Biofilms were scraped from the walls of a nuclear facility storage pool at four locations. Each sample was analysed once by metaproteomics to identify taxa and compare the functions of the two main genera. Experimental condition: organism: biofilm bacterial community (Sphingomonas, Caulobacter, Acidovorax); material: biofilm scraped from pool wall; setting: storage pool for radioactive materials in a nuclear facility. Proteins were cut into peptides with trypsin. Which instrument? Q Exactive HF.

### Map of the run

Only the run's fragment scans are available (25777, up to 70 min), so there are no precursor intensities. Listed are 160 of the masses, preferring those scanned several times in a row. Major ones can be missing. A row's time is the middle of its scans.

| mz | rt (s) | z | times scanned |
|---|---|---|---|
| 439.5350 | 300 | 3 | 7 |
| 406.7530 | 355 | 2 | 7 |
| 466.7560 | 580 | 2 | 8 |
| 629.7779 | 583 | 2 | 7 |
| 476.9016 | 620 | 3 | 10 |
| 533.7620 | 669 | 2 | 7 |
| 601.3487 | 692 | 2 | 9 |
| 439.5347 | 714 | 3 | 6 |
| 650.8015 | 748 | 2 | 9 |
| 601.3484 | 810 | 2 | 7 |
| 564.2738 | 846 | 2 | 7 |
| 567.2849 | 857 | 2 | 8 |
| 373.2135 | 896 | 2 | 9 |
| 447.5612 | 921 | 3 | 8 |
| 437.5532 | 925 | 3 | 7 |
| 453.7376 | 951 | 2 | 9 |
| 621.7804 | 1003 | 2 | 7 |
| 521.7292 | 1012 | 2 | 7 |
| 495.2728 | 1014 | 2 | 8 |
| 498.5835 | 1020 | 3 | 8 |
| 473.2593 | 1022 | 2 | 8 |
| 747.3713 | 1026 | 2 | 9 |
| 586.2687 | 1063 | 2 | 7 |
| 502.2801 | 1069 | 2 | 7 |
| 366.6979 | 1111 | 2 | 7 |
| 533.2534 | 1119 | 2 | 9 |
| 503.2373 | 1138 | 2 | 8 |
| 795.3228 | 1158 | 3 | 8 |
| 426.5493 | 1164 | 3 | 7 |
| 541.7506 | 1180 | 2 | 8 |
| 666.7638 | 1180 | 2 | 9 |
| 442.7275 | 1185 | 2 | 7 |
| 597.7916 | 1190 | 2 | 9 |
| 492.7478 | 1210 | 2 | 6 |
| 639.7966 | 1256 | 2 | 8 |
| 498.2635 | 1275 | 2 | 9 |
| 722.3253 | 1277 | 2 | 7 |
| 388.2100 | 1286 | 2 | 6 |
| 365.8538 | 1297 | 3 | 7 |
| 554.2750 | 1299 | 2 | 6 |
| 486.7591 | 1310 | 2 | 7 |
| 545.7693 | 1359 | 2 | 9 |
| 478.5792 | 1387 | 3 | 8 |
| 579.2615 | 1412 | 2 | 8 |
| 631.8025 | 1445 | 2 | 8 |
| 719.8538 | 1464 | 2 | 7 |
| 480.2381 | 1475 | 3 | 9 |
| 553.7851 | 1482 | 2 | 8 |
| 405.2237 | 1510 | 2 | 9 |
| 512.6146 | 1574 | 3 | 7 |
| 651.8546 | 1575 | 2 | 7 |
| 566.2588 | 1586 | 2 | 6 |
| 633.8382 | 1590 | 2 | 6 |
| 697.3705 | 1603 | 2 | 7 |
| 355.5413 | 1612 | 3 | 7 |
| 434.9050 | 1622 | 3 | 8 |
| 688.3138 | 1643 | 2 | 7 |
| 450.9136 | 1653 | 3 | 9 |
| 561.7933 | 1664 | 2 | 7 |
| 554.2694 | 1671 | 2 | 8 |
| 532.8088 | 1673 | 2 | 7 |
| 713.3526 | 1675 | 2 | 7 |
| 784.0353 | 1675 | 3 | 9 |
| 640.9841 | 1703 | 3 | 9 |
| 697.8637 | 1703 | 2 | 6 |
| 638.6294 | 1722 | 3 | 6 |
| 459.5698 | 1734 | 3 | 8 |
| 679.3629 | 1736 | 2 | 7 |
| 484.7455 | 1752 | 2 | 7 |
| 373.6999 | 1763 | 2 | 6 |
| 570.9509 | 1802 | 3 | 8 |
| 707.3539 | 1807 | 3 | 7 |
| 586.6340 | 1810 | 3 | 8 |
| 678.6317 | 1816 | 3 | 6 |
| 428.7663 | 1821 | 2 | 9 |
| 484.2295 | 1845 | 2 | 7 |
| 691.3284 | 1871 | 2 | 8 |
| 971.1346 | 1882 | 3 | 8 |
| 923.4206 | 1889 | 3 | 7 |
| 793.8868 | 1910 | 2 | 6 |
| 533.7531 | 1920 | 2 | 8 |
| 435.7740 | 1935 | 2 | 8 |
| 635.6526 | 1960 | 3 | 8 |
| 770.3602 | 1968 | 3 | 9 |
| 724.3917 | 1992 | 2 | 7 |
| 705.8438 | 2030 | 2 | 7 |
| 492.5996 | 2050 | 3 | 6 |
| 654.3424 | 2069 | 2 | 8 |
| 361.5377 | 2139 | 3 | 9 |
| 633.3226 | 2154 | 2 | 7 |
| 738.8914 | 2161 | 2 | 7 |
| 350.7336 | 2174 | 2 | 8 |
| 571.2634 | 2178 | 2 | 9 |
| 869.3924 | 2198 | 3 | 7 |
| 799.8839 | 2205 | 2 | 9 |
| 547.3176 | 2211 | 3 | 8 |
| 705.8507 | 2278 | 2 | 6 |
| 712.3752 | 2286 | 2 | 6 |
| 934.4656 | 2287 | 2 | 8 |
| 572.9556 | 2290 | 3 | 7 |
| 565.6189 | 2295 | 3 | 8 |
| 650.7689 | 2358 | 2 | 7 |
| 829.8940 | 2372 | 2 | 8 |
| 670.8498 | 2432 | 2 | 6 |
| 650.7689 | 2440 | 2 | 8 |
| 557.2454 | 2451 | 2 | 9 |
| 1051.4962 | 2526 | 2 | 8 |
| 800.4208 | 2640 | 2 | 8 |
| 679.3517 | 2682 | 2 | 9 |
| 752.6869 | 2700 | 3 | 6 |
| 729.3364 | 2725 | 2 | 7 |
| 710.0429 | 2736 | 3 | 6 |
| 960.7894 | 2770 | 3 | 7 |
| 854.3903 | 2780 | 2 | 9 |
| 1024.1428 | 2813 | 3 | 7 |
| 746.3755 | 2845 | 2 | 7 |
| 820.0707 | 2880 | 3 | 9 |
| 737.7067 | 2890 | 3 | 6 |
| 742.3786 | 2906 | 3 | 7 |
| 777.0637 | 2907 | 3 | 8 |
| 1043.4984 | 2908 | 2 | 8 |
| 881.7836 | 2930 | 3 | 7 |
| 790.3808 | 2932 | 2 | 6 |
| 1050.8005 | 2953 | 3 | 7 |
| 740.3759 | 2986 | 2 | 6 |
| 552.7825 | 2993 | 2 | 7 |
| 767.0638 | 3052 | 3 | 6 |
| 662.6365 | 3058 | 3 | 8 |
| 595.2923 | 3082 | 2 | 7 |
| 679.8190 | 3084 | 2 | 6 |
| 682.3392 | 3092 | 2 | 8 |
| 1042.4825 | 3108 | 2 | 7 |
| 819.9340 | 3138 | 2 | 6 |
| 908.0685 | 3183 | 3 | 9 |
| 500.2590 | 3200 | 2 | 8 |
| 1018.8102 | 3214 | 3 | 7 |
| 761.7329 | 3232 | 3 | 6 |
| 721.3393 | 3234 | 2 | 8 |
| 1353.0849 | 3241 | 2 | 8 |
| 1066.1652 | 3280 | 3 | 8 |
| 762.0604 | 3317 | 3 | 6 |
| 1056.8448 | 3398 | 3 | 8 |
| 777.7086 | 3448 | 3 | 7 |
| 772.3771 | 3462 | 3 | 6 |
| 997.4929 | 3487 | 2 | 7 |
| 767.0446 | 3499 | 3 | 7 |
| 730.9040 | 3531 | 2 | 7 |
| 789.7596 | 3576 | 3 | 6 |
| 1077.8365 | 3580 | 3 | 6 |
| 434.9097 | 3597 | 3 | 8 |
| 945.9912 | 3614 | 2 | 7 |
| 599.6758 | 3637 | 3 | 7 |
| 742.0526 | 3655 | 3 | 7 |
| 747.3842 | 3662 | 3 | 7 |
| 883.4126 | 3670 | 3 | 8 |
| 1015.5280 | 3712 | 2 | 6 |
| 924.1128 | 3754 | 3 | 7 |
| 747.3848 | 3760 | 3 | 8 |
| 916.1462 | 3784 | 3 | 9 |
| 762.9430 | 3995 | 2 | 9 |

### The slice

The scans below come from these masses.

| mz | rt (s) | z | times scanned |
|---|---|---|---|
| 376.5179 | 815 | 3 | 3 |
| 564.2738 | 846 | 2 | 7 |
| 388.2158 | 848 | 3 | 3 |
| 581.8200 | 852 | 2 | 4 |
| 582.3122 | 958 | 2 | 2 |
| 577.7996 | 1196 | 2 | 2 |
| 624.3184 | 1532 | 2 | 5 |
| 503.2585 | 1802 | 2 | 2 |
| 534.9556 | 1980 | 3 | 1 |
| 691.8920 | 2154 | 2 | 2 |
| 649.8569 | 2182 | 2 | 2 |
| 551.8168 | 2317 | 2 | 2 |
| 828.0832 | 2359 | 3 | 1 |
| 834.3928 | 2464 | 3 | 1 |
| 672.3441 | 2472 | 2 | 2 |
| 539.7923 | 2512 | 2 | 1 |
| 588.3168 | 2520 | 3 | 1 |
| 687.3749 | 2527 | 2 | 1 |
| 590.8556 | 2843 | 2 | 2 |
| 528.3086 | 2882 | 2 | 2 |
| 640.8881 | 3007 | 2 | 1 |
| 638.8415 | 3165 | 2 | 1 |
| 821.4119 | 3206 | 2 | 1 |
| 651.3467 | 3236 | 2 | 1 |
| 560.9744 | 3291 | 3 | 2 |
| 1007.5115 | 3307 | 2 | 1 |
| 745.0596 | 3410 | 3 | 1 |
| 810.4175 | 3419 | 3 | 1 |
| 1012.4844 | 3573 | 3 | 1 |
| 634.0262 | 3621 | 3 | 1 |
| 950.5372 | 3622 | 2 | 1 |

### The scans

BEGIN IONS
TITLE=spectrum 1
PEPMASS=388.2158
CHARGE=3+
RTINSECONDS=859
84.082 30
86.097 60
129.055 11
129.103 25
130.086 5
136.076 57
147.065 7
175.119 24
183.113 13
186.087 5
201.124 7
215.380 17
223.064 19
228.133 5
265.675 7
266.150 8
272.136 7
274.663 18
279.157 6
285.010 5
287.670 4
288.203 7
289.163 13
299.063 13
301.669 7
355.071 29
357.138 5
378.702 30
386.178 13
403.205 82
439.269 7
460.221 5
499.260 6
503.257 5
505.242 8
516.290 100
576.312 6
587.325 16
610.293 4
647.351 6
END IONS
Ions assigned:
516.290: y4
403.205: y3
86.097: immonium L/I
136.076: immonium Y
84.082: immonium K-NH3
175.119: y1
587.325: y5
289.163: y2
386.178: y3-NH3
272.136: y2-NH3
576.312: b5
499.260: y4-NH3
647.351: b6
186.087: int(AN)
228.133: int(LN)
Peptide matches:
* VKANYALNNR, 99%

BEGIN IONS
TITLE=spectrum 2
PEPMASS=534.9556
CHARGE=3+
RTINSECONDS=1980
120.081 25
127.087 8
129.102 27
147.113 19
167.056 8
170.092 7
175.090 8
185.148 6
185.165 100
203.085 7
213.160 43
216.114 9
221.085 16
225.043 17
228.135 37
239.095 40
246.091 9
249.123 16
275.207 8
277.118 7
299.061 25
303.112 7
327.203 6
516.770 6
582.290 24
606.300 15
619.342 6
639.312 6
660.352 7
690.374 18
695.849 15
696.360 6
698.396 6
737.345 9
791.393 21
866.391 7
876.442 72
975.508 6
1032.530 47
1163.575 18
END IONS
Ions assigned:
185.165: a2
876.442: y8
1032.530: y10
213.160: b2
228.135: int(LN)
129.102: y1-H2O
582.290: y11(2+)
147.113: y1
690.374: y6
1163.575: y11
695.849: y13(2+)
246.091: int(NM)
275.207: y2
303.112: int(NMG)
516.770: y10(2+)
639.312: y12(2+)
975.508: y9
619.342: y5
327.203: int(VLN)
Peptide matches:
* IVLNMGVGEATQDKK, 99%

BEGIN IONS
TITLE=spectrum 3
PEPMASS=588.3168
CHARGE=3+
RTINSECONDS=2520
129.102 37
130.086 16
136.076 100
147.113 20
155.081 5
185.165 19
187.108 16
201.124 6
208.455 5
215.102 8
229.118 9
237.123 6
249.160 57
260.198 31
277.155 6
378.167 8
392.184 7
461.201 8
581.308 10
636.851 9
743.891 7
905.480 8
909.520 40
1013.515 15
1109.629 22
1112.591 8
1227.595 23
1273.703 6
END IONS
Ions assigned:
136.076: immonium Y
249.160: a2
909.520: y8
129.102: y1-H2O
260.198: y2
1109.629: y10
147.113: y1
187.108: int(DV-CO)
130.086: y1-NH3
636.851: y11(2+)
229.118: int(DL)
378.167: int(YDV)
215.102: int(DV)
392.184: b3
743.891: y13(2+)
277.155: b2
201.124: int(TV)
Peptide matches:
* LYDVYTVPRPSPDLK, 99%

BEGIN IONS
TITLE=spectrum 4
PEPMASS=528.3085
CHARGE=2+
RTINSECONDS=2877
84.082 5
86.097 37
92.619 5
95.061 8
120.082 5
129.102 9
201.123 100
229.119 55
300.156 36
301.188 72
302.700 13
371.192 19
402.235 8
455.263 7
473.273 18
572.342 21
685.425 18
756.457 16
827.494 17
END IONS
Ions assigned:
201.123: a2
301.188: y3
229.119: b2
86.097: immonium L/I
300.156: b3
572.342: y6
371.192: b4
685.425: y7
473.273: y5
827.494: y9
756.457: y8
129.102: y1-H2O
402.235: y4
455.263: y5-H2O
84.082: immonium K-NH3
Peptide matches:
* DLAALVATPGK, 99%

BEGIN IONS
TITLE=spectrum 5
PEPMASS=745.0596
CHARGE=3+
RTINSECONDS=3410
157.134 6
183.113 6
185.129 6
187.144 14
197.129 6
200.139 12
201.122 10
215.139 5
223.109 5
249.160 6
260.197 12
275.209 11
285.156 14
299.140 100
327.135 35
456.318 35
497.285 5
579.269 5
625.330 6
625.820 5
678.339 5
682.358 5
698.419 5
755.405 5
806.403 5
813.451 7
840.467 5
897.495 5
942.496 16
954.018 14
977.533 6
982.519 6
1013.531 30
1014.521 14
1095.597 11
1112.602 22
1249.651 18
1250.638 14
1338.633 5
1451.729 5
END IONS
Ions assigned:
299.140: a2
456.318: y4
327.135: b2
1013.531: y10
1112.602: y11
1249.651: y12
942.496: y9
954.018: y18(2+)
285.156: int(LNG)
260.197: y2
813.451: y8
625.330: y12(2+)
197.129: int(PV)
755.405: y14(2+)
698.419: y7
897.495: y17(2+)
497.285: int(FLHV)
840.467: y16(2+)
Peptide matches:
* YYLNGIFLHVAEDNGAPVLK, 99%

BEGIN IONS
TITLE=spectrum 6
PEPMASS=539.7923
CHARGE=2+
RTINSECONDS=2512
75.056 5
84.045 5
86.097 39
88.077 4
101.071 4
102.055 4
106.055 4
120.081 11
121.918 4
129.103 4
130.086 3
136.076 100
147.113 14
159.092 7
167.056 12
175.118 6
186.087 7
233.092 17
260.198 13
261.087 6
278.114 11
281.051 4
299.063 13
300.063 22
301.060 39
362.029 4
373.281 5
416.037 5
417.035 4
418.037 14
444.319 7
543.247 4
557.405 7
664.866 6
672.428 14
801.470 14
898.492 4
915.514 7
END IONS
Ions assigned:
136.076: immonium Y
86.097: immonium L/I
801.470: y7
672.428: y6
147.113: y1
260.198: y2
278.114: b2
557.405: y5
444.319: y4
915.514: y8
261.087: b2-NH3
373.281: y3
84.045: immonium E-H2O
898.492: y8-NH3
129.103: y1-H2O
102.055: immonium E
130.086: y1-NH3
Peptide matches:
* YNEDIALLK, 99%

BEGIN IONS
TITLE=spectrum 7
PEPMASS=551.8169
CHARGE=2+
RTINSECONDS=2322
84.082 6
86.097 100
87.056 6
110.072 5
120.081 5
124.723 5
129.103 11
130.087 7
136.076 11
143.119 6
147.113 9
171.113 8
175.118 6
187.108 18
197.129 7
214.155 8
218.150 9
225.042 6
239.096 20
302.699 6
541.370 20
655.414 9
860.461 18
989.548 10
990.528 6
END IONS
Ions assigned:
86.097: immonium L/I
541.370: y5
136.076: immonium Y
129.103: y1-H2O
989.548: y9
147.113: y1
218.150: y2
655.414: y6
171.113: b2
130.087: y1-NH3
143.119: a2
84.082: immonium K-NH3
87.056: immonium N
Peptide matches:
* IGNYNPLLAK, 99%

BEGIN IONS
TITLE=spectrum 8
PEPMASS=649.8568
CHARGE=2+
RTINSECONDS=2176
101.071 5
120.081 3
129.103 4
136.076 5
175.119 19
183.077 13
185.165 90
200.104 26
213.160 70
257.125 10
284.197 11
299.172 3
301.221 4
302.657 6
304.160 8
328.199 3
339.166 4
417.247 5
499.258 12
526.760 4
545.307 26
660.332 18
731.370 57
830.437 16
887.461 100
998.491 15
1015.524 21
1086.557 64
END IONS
Ions assigned:
887.461: y8
185.165: a2
213.160: b2
1086.557: y10
731.370: y6
545.307: y4
200.104: int(AQ)
1015.524: y9
175.119: y1
660.332: y5
830.437: y7
998.491: y9-NH3
499.258: y9-H2O(2+)
284.197: b3
257.125: int(AQG)
304.160: y2
101.071: immonium Q
417.247: y3
299.172: int(VAQ)
Peptide matches:
* LVAQGVADQLER, 99%

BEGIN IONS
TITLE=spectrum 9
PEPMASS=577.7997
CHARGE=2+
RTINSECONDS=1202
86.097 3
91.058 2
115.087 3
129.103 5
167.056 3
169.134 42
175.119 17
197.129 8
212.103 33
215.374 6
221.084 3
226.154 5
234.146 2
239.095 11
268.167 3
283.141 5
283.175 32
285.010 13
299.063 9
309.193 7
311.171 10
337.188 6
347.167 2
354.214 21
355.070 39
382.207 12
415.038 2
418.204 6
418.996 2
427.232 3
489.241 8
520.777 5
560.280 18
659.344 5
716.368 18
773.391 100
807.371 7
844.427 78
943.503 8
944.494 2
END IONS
Ions assigned:
773.391: y9
844.427: y10
169.134: int(PV-CO)
212.103: b3
283.175: a4
354.214: a5
560.280: y6
716.368: y8
175.119: y1
382.207: b5
311.171: b4
489.241: y5
943.503: y11
197.129: int(PV)
418.204: y4
659.344: y7
520.777: y12(2+)
268.167: int(PVA)
347.167: y3
Peptide matches:
* GGPVAGGVAAAGDR, 99%

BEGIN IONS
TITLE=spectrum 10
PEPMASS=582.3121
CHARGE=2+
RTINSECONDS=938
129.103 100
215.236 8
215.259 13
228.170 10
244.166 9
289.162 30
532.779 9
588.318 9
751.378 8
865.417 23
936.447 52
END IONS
Ions assigned:
936.447: y8
289.162: y2
865.417: y7
228.170: b2
532.779: y9(2+)
588.318: y5
751.378: y6
Peptide matches:
* VKANYALN[Deamidated]NR, 95%

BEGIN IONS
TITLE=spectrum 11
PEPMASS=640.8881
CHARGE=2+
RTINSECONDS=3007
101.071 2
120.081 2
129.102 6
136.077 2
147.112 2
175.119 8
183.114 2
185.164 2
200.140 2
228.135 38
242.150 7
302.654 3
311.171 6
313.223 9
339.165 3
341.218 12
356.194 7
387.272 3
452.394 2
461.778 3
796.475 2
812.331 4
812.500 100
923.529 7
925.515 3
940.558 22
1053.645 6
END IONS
Ions assigned:
812.500: y7
228.135: b3
940.558: y8
341.218: b4
313.223: a4
175.119: y1
242.150: int(LQ)
923.529: y8-NH3
1053.645: y9
461.778: y8-H2O(2+)
387.272: y3
101.071: immonium Q
200.140: a3
Peptide matches:
* GGLLQPNTLVIR, 90%

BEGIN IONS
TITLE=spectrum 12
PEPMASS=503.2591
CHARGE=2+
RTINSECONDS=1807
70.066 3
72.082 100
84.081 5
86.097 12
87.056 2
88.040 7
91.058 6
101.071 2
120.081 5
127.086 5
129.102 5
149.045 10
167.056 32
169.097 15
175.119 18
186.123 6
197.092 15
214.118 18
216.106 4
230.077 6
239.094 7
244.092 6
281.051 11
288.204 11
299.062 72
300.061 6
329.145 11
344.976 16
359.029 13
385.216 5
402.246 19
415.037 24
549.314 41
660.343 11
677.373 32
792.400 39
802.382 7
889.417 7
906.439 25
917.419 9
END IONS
Ions assigned:
72.082: immonium V
549.314: y4
792.400: y6
677.373: y5
906.439: y7
402.246: y3
214.118: b2
175.119: y1
197.092: b2-NH3
86.097: immonium L/I
329.145: b3
660.343: y5-NH3
288.204: y2
88.040: immonium D
889.417: y7-NH3
186.123: a2
230.077: int(ND)
244.092: int(DQ)
385.216: y3-NH3
120.081: immonium F
87.056: immonium N
101.071: immonium Q
Peptide matches:
* VNDQFNLR, 99%

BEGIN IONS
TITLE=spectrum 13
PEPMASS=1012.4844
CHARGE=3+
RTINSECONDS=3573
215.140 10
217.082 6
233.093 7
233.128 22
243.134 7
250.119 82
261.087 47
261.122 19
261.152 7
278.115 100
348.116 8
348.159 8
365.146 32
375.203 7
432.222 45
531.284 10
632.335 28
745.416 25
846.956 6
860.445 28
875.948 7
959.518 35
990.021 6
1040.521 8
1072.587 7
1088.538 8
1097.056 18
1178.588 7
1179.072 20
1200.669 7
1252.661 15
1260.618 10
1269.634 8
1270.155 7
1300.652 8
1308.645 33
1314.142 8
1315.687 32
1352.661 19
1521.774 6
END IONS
Ions assigned: nothing assigned
Peptide matches: unidentified

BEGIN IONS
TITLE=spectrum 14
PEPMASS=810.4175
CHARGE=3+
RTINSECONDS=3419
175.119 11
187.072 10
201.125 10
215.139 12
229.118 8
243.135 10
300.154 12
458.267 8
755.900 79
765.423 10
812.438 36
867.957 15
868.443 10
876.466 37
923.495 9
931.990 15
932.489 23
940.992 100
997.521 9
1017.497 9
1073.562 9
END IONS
Ions assigned: nothing assigned
Peptide matches: not identified

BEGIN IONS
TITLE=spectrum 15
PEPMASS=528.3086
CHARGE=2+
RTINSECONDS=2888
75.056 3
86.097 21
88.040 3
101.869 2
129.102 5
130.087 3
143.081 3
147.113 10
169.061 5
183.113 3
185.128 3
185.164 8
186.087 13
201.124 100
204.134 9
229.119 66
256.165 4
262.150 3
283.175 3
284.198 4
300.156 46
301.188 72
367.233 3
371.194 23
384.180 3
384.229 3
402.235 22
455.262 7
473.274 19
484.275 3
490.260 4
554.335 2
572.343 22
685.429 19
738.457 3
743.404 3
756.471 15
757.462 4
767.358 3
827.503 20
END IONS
The same precursor as scan 4 and at about the same time. Shared peaks include scan 4's b4, y3, y4, y5, y6, y7, y8 and y9.
Ions assigned:
201.124: a2
301.188: y3
229.119: b2
300.156: b3
371.194: b4
572.343: y6
402.235: y4
86.097: immonium L/I
827.503: y9
685.429: y7
473.274: y5
756.471: y8
147.113: y1
204.134: y2
455.262: y5-H2O
129.102: y1-H2O
256.165: int(LAA)
284.198: int(ALV)
143.081: int(AA)
185.128: int(LA)
283.175: y3-H2O
130.087: y1-NH3
484.275: b5
384.229: y4-H2O
88.040: a1
738.457: y8-H2O
554.335: y6-H2O
Peptide matches:
* DLAALVATPGK, 99%

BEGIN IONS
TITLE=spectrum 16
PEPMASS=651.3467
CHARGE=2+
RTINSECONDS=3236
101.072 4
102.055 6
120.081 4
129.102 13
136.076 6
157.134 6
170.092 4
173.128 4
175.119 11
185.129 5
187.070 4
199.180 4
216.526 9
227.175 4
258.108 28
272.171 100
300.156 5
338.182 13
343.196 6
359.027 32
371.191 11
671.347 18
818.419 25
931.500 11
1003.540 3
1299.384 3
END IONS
Ions assigned:
272.171: y2
258.108: b3
818.419: y8
671.347: y7
931.500: y9
175.119: y1
371.191: b4
157.134: int(AL-CO)
343.196: a4
185.129: int(AL)
300.156: int(DAL)
120.081: immonium F
227.175: int(LL)
199.180: int(LL-CO)
187.070: b2
Peptide matches:
* ADALLFGAVGDPR, 99%

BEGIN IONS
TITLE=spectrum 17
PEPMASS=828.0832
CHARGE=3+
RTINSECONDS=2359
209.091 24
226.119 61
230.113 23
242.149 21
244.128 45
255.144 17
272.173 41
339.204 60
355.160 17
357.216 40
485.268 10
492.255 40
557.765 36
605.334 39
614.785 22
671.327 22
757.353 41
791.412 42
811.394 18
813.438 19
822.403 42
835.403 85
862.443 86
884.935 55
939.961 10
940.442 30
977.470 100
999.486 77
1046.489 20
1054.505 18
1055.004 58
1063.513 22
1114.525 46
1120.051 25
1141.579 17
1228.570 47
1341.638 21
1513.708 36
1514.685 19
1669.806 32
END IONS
Ions assigned:
977.470: y9
862.443: y8
835.403: y16(2+)
999.486: y19(2+)
226.119: b2-H2O
339.204: b3-H2O
1055.004: y20-NH3(2+)
884.935: y17(2+)
1228.570: y11
1114.525: y10
244.128: b2
822.403: precursor-NH3(3+)
791.412: y7
272.173: y2
757.353: y14(2+)
357.216: b3
492.255: y4
605.334: y5
557.765: y10(2+)
1513.708: y14
1669.806: y16
940.442: y18-NH3(2+)
1120.051: y21(2+)
230.113: int(QT)
614.785: y11(2+)
1063.513: y20(2+)
671.327: y12(2+)
242.149: int(LQ)
1341.638: y12
813.438: b7
1054.505: y20-H2O(2+)
1141.579: b11
255.144: y2-NH3
485.268: b4
939.961: y18-H2O(2+)
Peptide matches:
* DKLQTQVGVGDINHDAGEIGYPR, 99%

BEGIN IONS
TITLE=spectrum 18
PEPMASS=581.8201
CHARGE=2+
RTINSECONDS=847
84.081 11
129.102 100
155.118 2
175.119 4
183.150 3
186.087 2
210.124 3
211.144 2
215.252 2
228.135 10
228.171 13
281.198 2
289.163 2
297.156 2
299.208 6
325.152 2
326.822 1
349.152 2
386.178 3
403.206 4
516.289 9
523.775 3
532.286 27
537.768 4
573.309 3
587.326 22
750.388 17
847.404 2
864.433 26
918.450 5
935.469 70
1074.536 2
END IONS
Same neutral mass as scan 1, in a different charge state and at about the same time. Shared peaks include scan 1's y1, y2, y3, y4 and y5.
Ions assigned:
935.469: y8
532.286: y9(2+)
864.433: y7
587.326: y5
750.388: y6
228.171: b2
84.081: immonium K-NH3
228.135: int(LN)
516.289: y4
299.208: b3
918.450: y8-NH3
403.206: y3
175.119: y1
523.775: y9-NH3(2+)
573.309: precursor-NH3(2+)
386.178: y3-NH3
211.144: b2-NH3
349.152: int(ANY)
289.163: y2
186.087: int(AN)
281.198: b3-H2O
847.404: y7-NH3
Peptide matches:
* VKANYALNNR, 99%

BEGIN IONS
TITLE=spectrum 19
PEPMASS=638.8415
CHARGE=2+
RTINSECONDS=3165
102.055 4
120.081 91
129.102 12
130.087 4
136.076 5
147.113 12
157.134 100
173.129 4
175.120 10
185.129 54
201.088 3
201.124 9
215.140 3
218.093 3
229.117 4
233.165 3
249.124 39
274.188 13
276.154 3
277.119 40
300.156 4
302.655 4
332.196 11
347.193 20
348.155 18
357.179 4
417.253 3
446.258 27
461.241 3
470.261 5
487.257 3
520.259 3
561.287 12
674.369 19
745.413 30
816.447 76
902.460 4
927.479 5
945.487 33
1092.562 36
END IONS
Ions assigned:
157.134: a2
120.081: immonium F
816.447: y8
185.129: b2
277.119: int(FE)
249.124: int(FE-CO)
1092.562: y10
945.487: y9
745.413: y7
446.258: y4
347.193: y3
674.369: y6
348.155: int(FEA)
561.287: y5
147.113: y1
129.102: y1-H2O
332.196: b3
201.124: int(LD-CO)
927.479: y9-H2O
229.117: int(LD)
300.156: int(ALD)
102.055: immonium E
130.087: y1-NH3
276.154: y2
461.241: b4
201.088: int(EA)
Peptide matches:
* AIFEAALDVAEK, 99%

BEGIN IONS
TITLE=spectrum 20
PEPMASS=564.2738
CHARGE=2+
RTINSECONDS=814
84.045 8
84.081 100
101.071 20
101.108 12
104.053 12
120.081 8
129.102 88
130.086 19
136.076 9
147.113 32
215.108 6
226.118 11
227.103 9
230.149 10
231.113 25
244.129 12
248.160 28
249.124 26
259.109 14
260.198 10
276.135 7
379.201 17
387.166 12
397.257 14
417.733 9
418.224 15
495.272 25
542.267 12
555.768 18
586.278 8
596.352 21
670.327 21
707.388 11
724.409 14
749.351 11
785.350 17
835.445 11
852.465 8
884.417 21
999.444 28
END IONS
Ions assigned:
84.081: immonium K-NH3
129.102: y1-H2O
147.113: y1
999.444: y9
248.160: y2
249.124: b5-H2O(2+)
884.417: y8
670.327: y6
130.086: y1-NH3
555.768: precursor-NH3(2+)
379.201: y3
785.350: y7
542.267: y4
101.108: a1
104.053: immonium M
244.129: b2
226.118: b2-H2O
749.351: b7
230.149: y2-H2O
227.103: b2-NH3
136.076: immonium Y
586.278: b6
Peptide matches:
* KDVDGAYMTK, 99%

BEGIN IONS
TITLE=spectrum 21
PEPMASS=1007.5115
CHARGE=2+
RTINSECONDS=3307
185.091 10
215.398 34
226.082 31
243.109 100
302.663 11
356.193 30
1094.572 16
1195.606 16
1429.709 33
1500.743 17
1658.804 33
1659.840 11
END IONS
Ions assigned:
243.109: b2
1658.804: y16
1429.709: y13
226.082: b2-NH3
356.193: b3
1500.743: y14
1195.606: y11
1094.572: y10
Peptide matches:
* NQIGTAYATYLDTAAIEAK, 90%

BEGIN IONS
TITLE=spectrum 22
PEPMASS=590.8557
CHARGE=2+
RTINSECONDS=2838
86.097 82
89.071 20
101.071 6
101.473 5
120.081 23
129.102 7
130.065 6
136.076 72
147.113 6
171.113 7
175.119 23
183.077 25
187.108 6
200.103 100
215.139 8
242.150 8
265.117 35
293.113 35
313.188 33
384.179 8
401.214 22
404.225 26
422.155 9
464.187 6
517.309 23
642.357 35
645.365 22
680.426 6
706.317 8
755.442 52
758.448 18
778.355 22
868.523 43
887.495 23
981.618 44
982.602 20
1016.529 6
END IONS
Ions assigned:
200.103: b2
86.097: immonium L/I
755.442: y6
981.618: y8
868.523: y7
642.357: y5
313.188: b3
183.077: b2-NH3
175.119: y1
401.214: y3
242.150: int(QI)
101.071: immonium Q
Peptide matches:
* AQILIQIPER, 99%
Probably mixed in: YEELQITAGR (2+, m/z 590.30): b2 293.113, y4 404.225, b3 422.155, y5 517.309, y6 645.365, y7 758.448, y8 887.495

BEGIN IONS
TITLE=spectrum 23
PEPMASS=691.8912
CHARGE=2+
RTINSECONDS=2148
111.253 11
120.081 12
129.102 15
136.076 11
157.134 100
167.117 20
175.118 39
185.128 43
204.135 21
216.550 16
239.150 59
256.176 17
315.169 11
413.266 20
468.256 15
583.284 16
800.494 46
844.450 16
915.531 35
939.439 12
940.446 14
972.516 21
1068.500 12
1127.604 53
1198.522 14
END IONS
Ions assigned:
239.150: b2-NH3
1127.604: y10
800.494: y7
175.118: y1
915.531: y8
256.176: b2
583.284: b5
468.256: b4
Peptide matches:
* VRPDDLTAQVIR, 90%

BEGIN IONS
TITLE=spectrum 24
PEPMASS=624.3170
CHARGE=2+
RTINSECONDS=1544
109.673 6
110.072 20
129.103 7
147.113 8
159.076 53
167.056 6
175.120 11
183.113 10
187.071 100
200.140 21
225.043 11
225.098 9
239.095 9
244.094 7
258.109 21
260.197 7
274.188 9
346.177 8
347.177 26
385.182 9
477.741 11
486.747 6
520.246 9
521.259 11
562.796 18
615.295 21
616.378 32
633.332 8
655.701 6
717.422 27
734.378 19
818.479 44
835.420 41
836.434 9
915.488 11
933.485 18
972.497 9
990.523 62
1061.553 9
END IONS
Ions assigned:
187.071: b2
990.523: y9
159.076: a2
818.479: y7
616.378: y5
717.422: y6
258.109: b3
175.120: y1
915.488: y8-H2O
274.188: y2
1061.553: y10
972.497: y9-H2O
244.094: int(AGD)
Peptide matches:
* DAAGDTTTQIVR, 99%

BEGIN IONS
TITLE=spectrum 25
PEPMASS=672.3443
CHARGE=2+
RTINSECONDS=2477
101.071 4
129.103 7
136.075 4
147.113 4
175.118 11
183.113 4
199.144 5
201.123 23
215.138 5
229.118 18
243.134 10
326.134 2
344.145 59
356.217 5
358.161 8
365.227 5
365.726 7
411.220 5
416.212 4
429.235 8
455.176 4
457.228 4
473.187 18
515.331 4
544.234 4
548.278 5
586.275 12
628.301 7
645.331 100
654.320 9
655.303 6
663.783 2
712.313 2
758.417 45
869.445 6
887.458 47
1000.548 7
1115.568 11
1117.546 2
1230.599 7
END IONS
Ions assigned:
645.331: y6
344.145: b3
887.458: y8
758.417: y7
201.123: a2
229.118: b2
473.187: int(DDIE)
586.275: b5
1115.568: y10
175.118: y1
243.134: int(IE)
358.161: int(DIE)
429.235: a4
1000.548: y9
1230.599: y11
628.301: y6-NH3
869.445: y8-H2O
215.138: int(IE-CO)
356.217: int(IEL)
548.278: y5
457.228: b4
326.134: b3-H2O
Peptide matches:
* IDDIELPTNTGR, 99%

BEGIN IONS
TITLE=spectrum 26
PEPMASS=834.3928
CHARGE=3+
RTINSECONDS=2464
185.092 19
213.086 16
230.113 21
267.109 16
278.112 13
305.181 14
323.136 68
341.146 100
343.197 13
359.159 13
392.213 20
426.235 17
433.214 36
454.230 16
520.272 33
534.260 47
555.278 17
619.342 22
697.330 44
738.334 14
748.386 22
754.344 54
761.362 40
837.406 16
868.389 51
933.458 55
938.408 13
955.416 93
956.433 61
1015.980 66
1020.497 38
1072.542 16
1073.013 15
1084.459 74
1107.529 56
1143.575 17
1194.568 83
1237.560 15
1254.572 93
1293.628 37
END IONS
Ions assigned:
1254.572: y12
955.416: y9
1084.459: y10
754.344: y7
868.389: y8
534.260: y5
761.362: y15(2+)
433.214: y4
278.112: b2
Peptide matches:
* YNQNTTVTGPGLGLESNGYTGSNR selected as M+1, 50%
* YNQN[Deamidated]TTVTGPGLGLESNGYTGSNR, 30%
* YNQ[Deamidated]NTTVTGPGLGLESNGYTGSNR, 5%
The extra dalton could be deamidation or an isotope peak.

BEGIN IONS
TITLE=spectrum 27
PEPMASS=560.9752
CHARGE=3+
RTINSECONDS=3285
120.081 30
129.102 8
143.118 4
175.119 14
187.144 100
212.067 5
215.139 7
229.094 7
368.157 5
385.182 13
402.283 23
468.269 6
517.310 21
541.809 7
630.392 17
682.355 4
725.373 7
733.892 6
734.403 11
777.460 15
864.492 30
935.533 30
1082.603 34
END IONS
Ions assigned:
187.144: a2
1082.603: y9
864.492: y7
120.081: immonium F
935.533: y8
402.283: y3
517.310: y4
630.392: y5
777.460: y6
175.119: y1
229.094: int(NN)
215.139: b2
541.809: y9(2+)
733.892: y12(2+)
468.269: y8(2+)
Peptide matches:
* TLNNRFASFIDKVR, 99%

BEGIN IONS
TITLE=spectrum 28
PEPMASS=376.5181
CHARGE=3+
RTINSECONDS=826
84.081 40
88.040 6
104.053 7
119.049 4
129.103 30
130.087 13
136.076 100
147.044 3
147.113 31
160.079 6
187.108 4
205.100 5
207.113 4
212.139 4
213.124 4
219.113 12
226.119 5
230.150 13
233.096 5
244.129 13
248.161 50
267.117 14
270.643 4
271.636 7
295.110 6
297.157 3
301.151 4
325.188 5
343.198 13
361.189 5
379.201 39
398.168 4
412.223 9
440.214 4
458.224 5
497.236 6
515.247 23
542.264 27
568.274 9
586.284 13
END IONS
The same neutral mass as scan 20, at another charge and at about the same time. The peaks in common include that scan's b2, b6, y1, y2, y3 and y4.
Ions assigned:
136.076: immonium Y
248.161: y2
84.081: immonium K-NH3
379.201: y3
147.113: y1
129.103: y1-H2O
542.264: y4
515.247: b5
267.117: int(YM-CO)
244.129: b2
230.150: y2-H2O
343.198: b3
130.087: y1-NH3
586.284: b6
568.274: b6-H2O
271.636: y4(2+)
104.053: immonium M
295.110: int(YM)
497.236: b5-H2O
88.040: immonium D
226.119: b2-H2O
361.189: y3-H2O
325.188: b3-H2O
458.224: b4
233.096: int(MT)
205.100: int(MT-CO)
440.214: b4-H2O
Peptide matches:
* KDVDGAYMTK, 99%

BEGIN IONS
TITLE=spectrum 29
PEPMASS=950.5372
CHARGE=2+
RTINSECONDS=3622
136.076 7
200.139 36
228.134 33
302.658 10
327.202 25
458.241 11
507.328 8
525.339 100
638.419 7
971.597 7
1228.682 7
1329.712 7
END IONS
Ions assigned:
525.339: y5
200.139: a2
228.134: b2
327.202: b3
458.241: b4
971.597: y9
638.419: y6
136.076: immonium Y
1228.682: y12
Peptide matches:
* NIVMLTADAYGILPPIAK, 90%

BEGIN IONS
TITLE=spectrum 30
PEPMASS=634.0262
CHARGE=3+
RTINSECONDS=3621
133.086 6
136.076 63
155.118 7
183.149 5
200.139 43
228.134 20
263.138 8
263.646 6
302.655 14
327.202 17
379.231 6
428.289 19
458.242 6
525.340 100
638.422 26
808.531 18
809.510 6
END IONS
Same neutral mass as scan 29, in a different charge state and at about the same time. Shared peaks include scan 29's b2, b3, b4, y5 and y6.
Ions assigned:
525.340: y5
136.076: immonium Y
200.139: a2
638.422: y6
228.134: b2
428.289: y4
808.531: y8
327.202: b3
458.242: b4
379.231: int(PPIA)
Peptide matches:
* NIVMLTADAYGILPPIAK, 90%

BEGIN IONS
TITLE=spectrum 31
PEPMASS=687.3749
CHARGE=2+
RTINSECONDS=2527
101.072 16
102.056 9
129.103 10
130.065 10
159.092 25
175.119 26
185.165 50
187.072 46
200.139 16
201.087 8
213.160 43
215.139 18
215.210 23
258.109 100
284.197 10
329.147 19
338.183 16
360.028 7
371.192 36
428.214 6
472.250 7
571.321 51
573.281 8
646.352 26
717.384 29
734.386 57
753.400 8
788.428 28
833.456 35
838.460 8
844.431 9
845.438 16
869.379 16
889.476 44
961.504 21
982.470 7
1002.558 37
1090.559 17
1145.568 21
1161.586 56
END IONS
Ions assigned:
734.386: y6
1161.586: y10
571.321: y5
185.165: a2
213.160: b2
833.456: y7
175.119: y1
961.504: y8
329.147: int(AEQ)
1090.559: y9
101.072: immonium Q
284.197: b3
102.056: immonium E
472.250: y8-H2O(2+)
428.214: int(VAEQ)
Peptide matches:
* IVAEQVYPALDR, 99%

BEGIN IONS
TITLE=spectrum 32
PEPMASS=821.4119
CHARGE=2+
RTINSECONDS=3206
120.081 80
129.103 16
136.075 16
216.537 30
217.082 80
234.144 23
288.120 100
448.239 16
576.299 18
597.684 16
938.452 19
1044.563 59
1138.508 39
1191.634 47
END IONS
Ions assigned:
288.120: b3
120.081: immonium F
217.082: b2
1044.563: y10
1191.634: y11
234.144: y2
576.299: y5
136.075: immonium Y
129.103: y1-H2O
448.239: y4
Peptide matches:
* SEAYFGLNAIQVDSK, 99%

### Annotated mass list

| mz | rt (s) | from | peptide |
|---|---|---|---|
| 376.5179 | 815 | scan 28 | KDVDGAYMTK |
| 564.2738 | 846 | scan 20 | KDVDGAYMTK |
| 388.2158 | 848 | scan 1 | VKANYALNNR |
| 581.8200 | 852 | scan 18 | VKANYALNNR |
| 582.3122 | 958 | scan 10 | VKANYALN[Deamidated]NR |
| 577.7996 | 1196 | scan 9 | GGPVAGGVAAAGDR |
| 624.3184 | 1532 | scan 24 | DAAGDTTTQIVR |
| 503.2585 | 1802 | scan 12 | VNDQFNLR |
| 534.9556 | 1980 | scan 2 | IVLNMGVGEATQDKK |
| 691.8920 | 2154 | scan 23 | VRPDDLTAQVIR |
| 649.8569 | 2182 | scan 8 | LVAQGVADQLER |
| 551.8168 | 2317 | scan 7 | IGNYNPLLAK |
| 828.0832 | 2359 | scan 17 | DKLQTQVGVGDINHDAGEIGYPR |
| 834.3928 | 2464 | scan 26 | YNQNTTVTGPGLGLESNGYTGSNR selected as M+1 (uncertain) |
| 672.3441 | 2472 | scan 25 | IDDIELPTNTGR |
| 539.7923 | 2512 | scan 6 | YNEDIALLK |
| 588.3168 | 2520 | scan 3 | LYDVYTVPRPSPDLK |
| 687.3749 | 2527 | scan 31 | IVAEQVYPALDR |
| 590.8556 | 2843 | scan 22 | AQILIQIPER |
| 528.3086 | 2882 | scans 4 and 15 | DLAALVATPGK |
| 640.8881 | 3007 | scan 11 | GGLLQPNTLVIR |
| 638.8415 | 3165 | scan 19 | AIFEAALDVAEK |
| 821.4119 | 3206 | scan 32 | SEAYFGLNAIQVDSK |
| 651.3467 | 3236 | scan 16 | ADALLFGAVGDPR |
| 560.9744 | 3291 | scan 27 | TLNNRFASFIDKVR |
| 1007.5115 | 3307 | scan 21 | NQIGTAYATYLDTAAIEAK |
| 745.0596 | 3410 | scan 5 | YYLNGIFLHVAEDNGAPVLK |
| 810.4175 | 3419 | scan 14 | unknown |
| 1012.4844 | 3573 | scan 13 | unknown |
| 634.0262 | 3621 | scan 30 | NIVMLTADAYGILPPIAK |
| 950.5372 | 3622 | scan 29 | NIVMLTADAYGILPPIAK |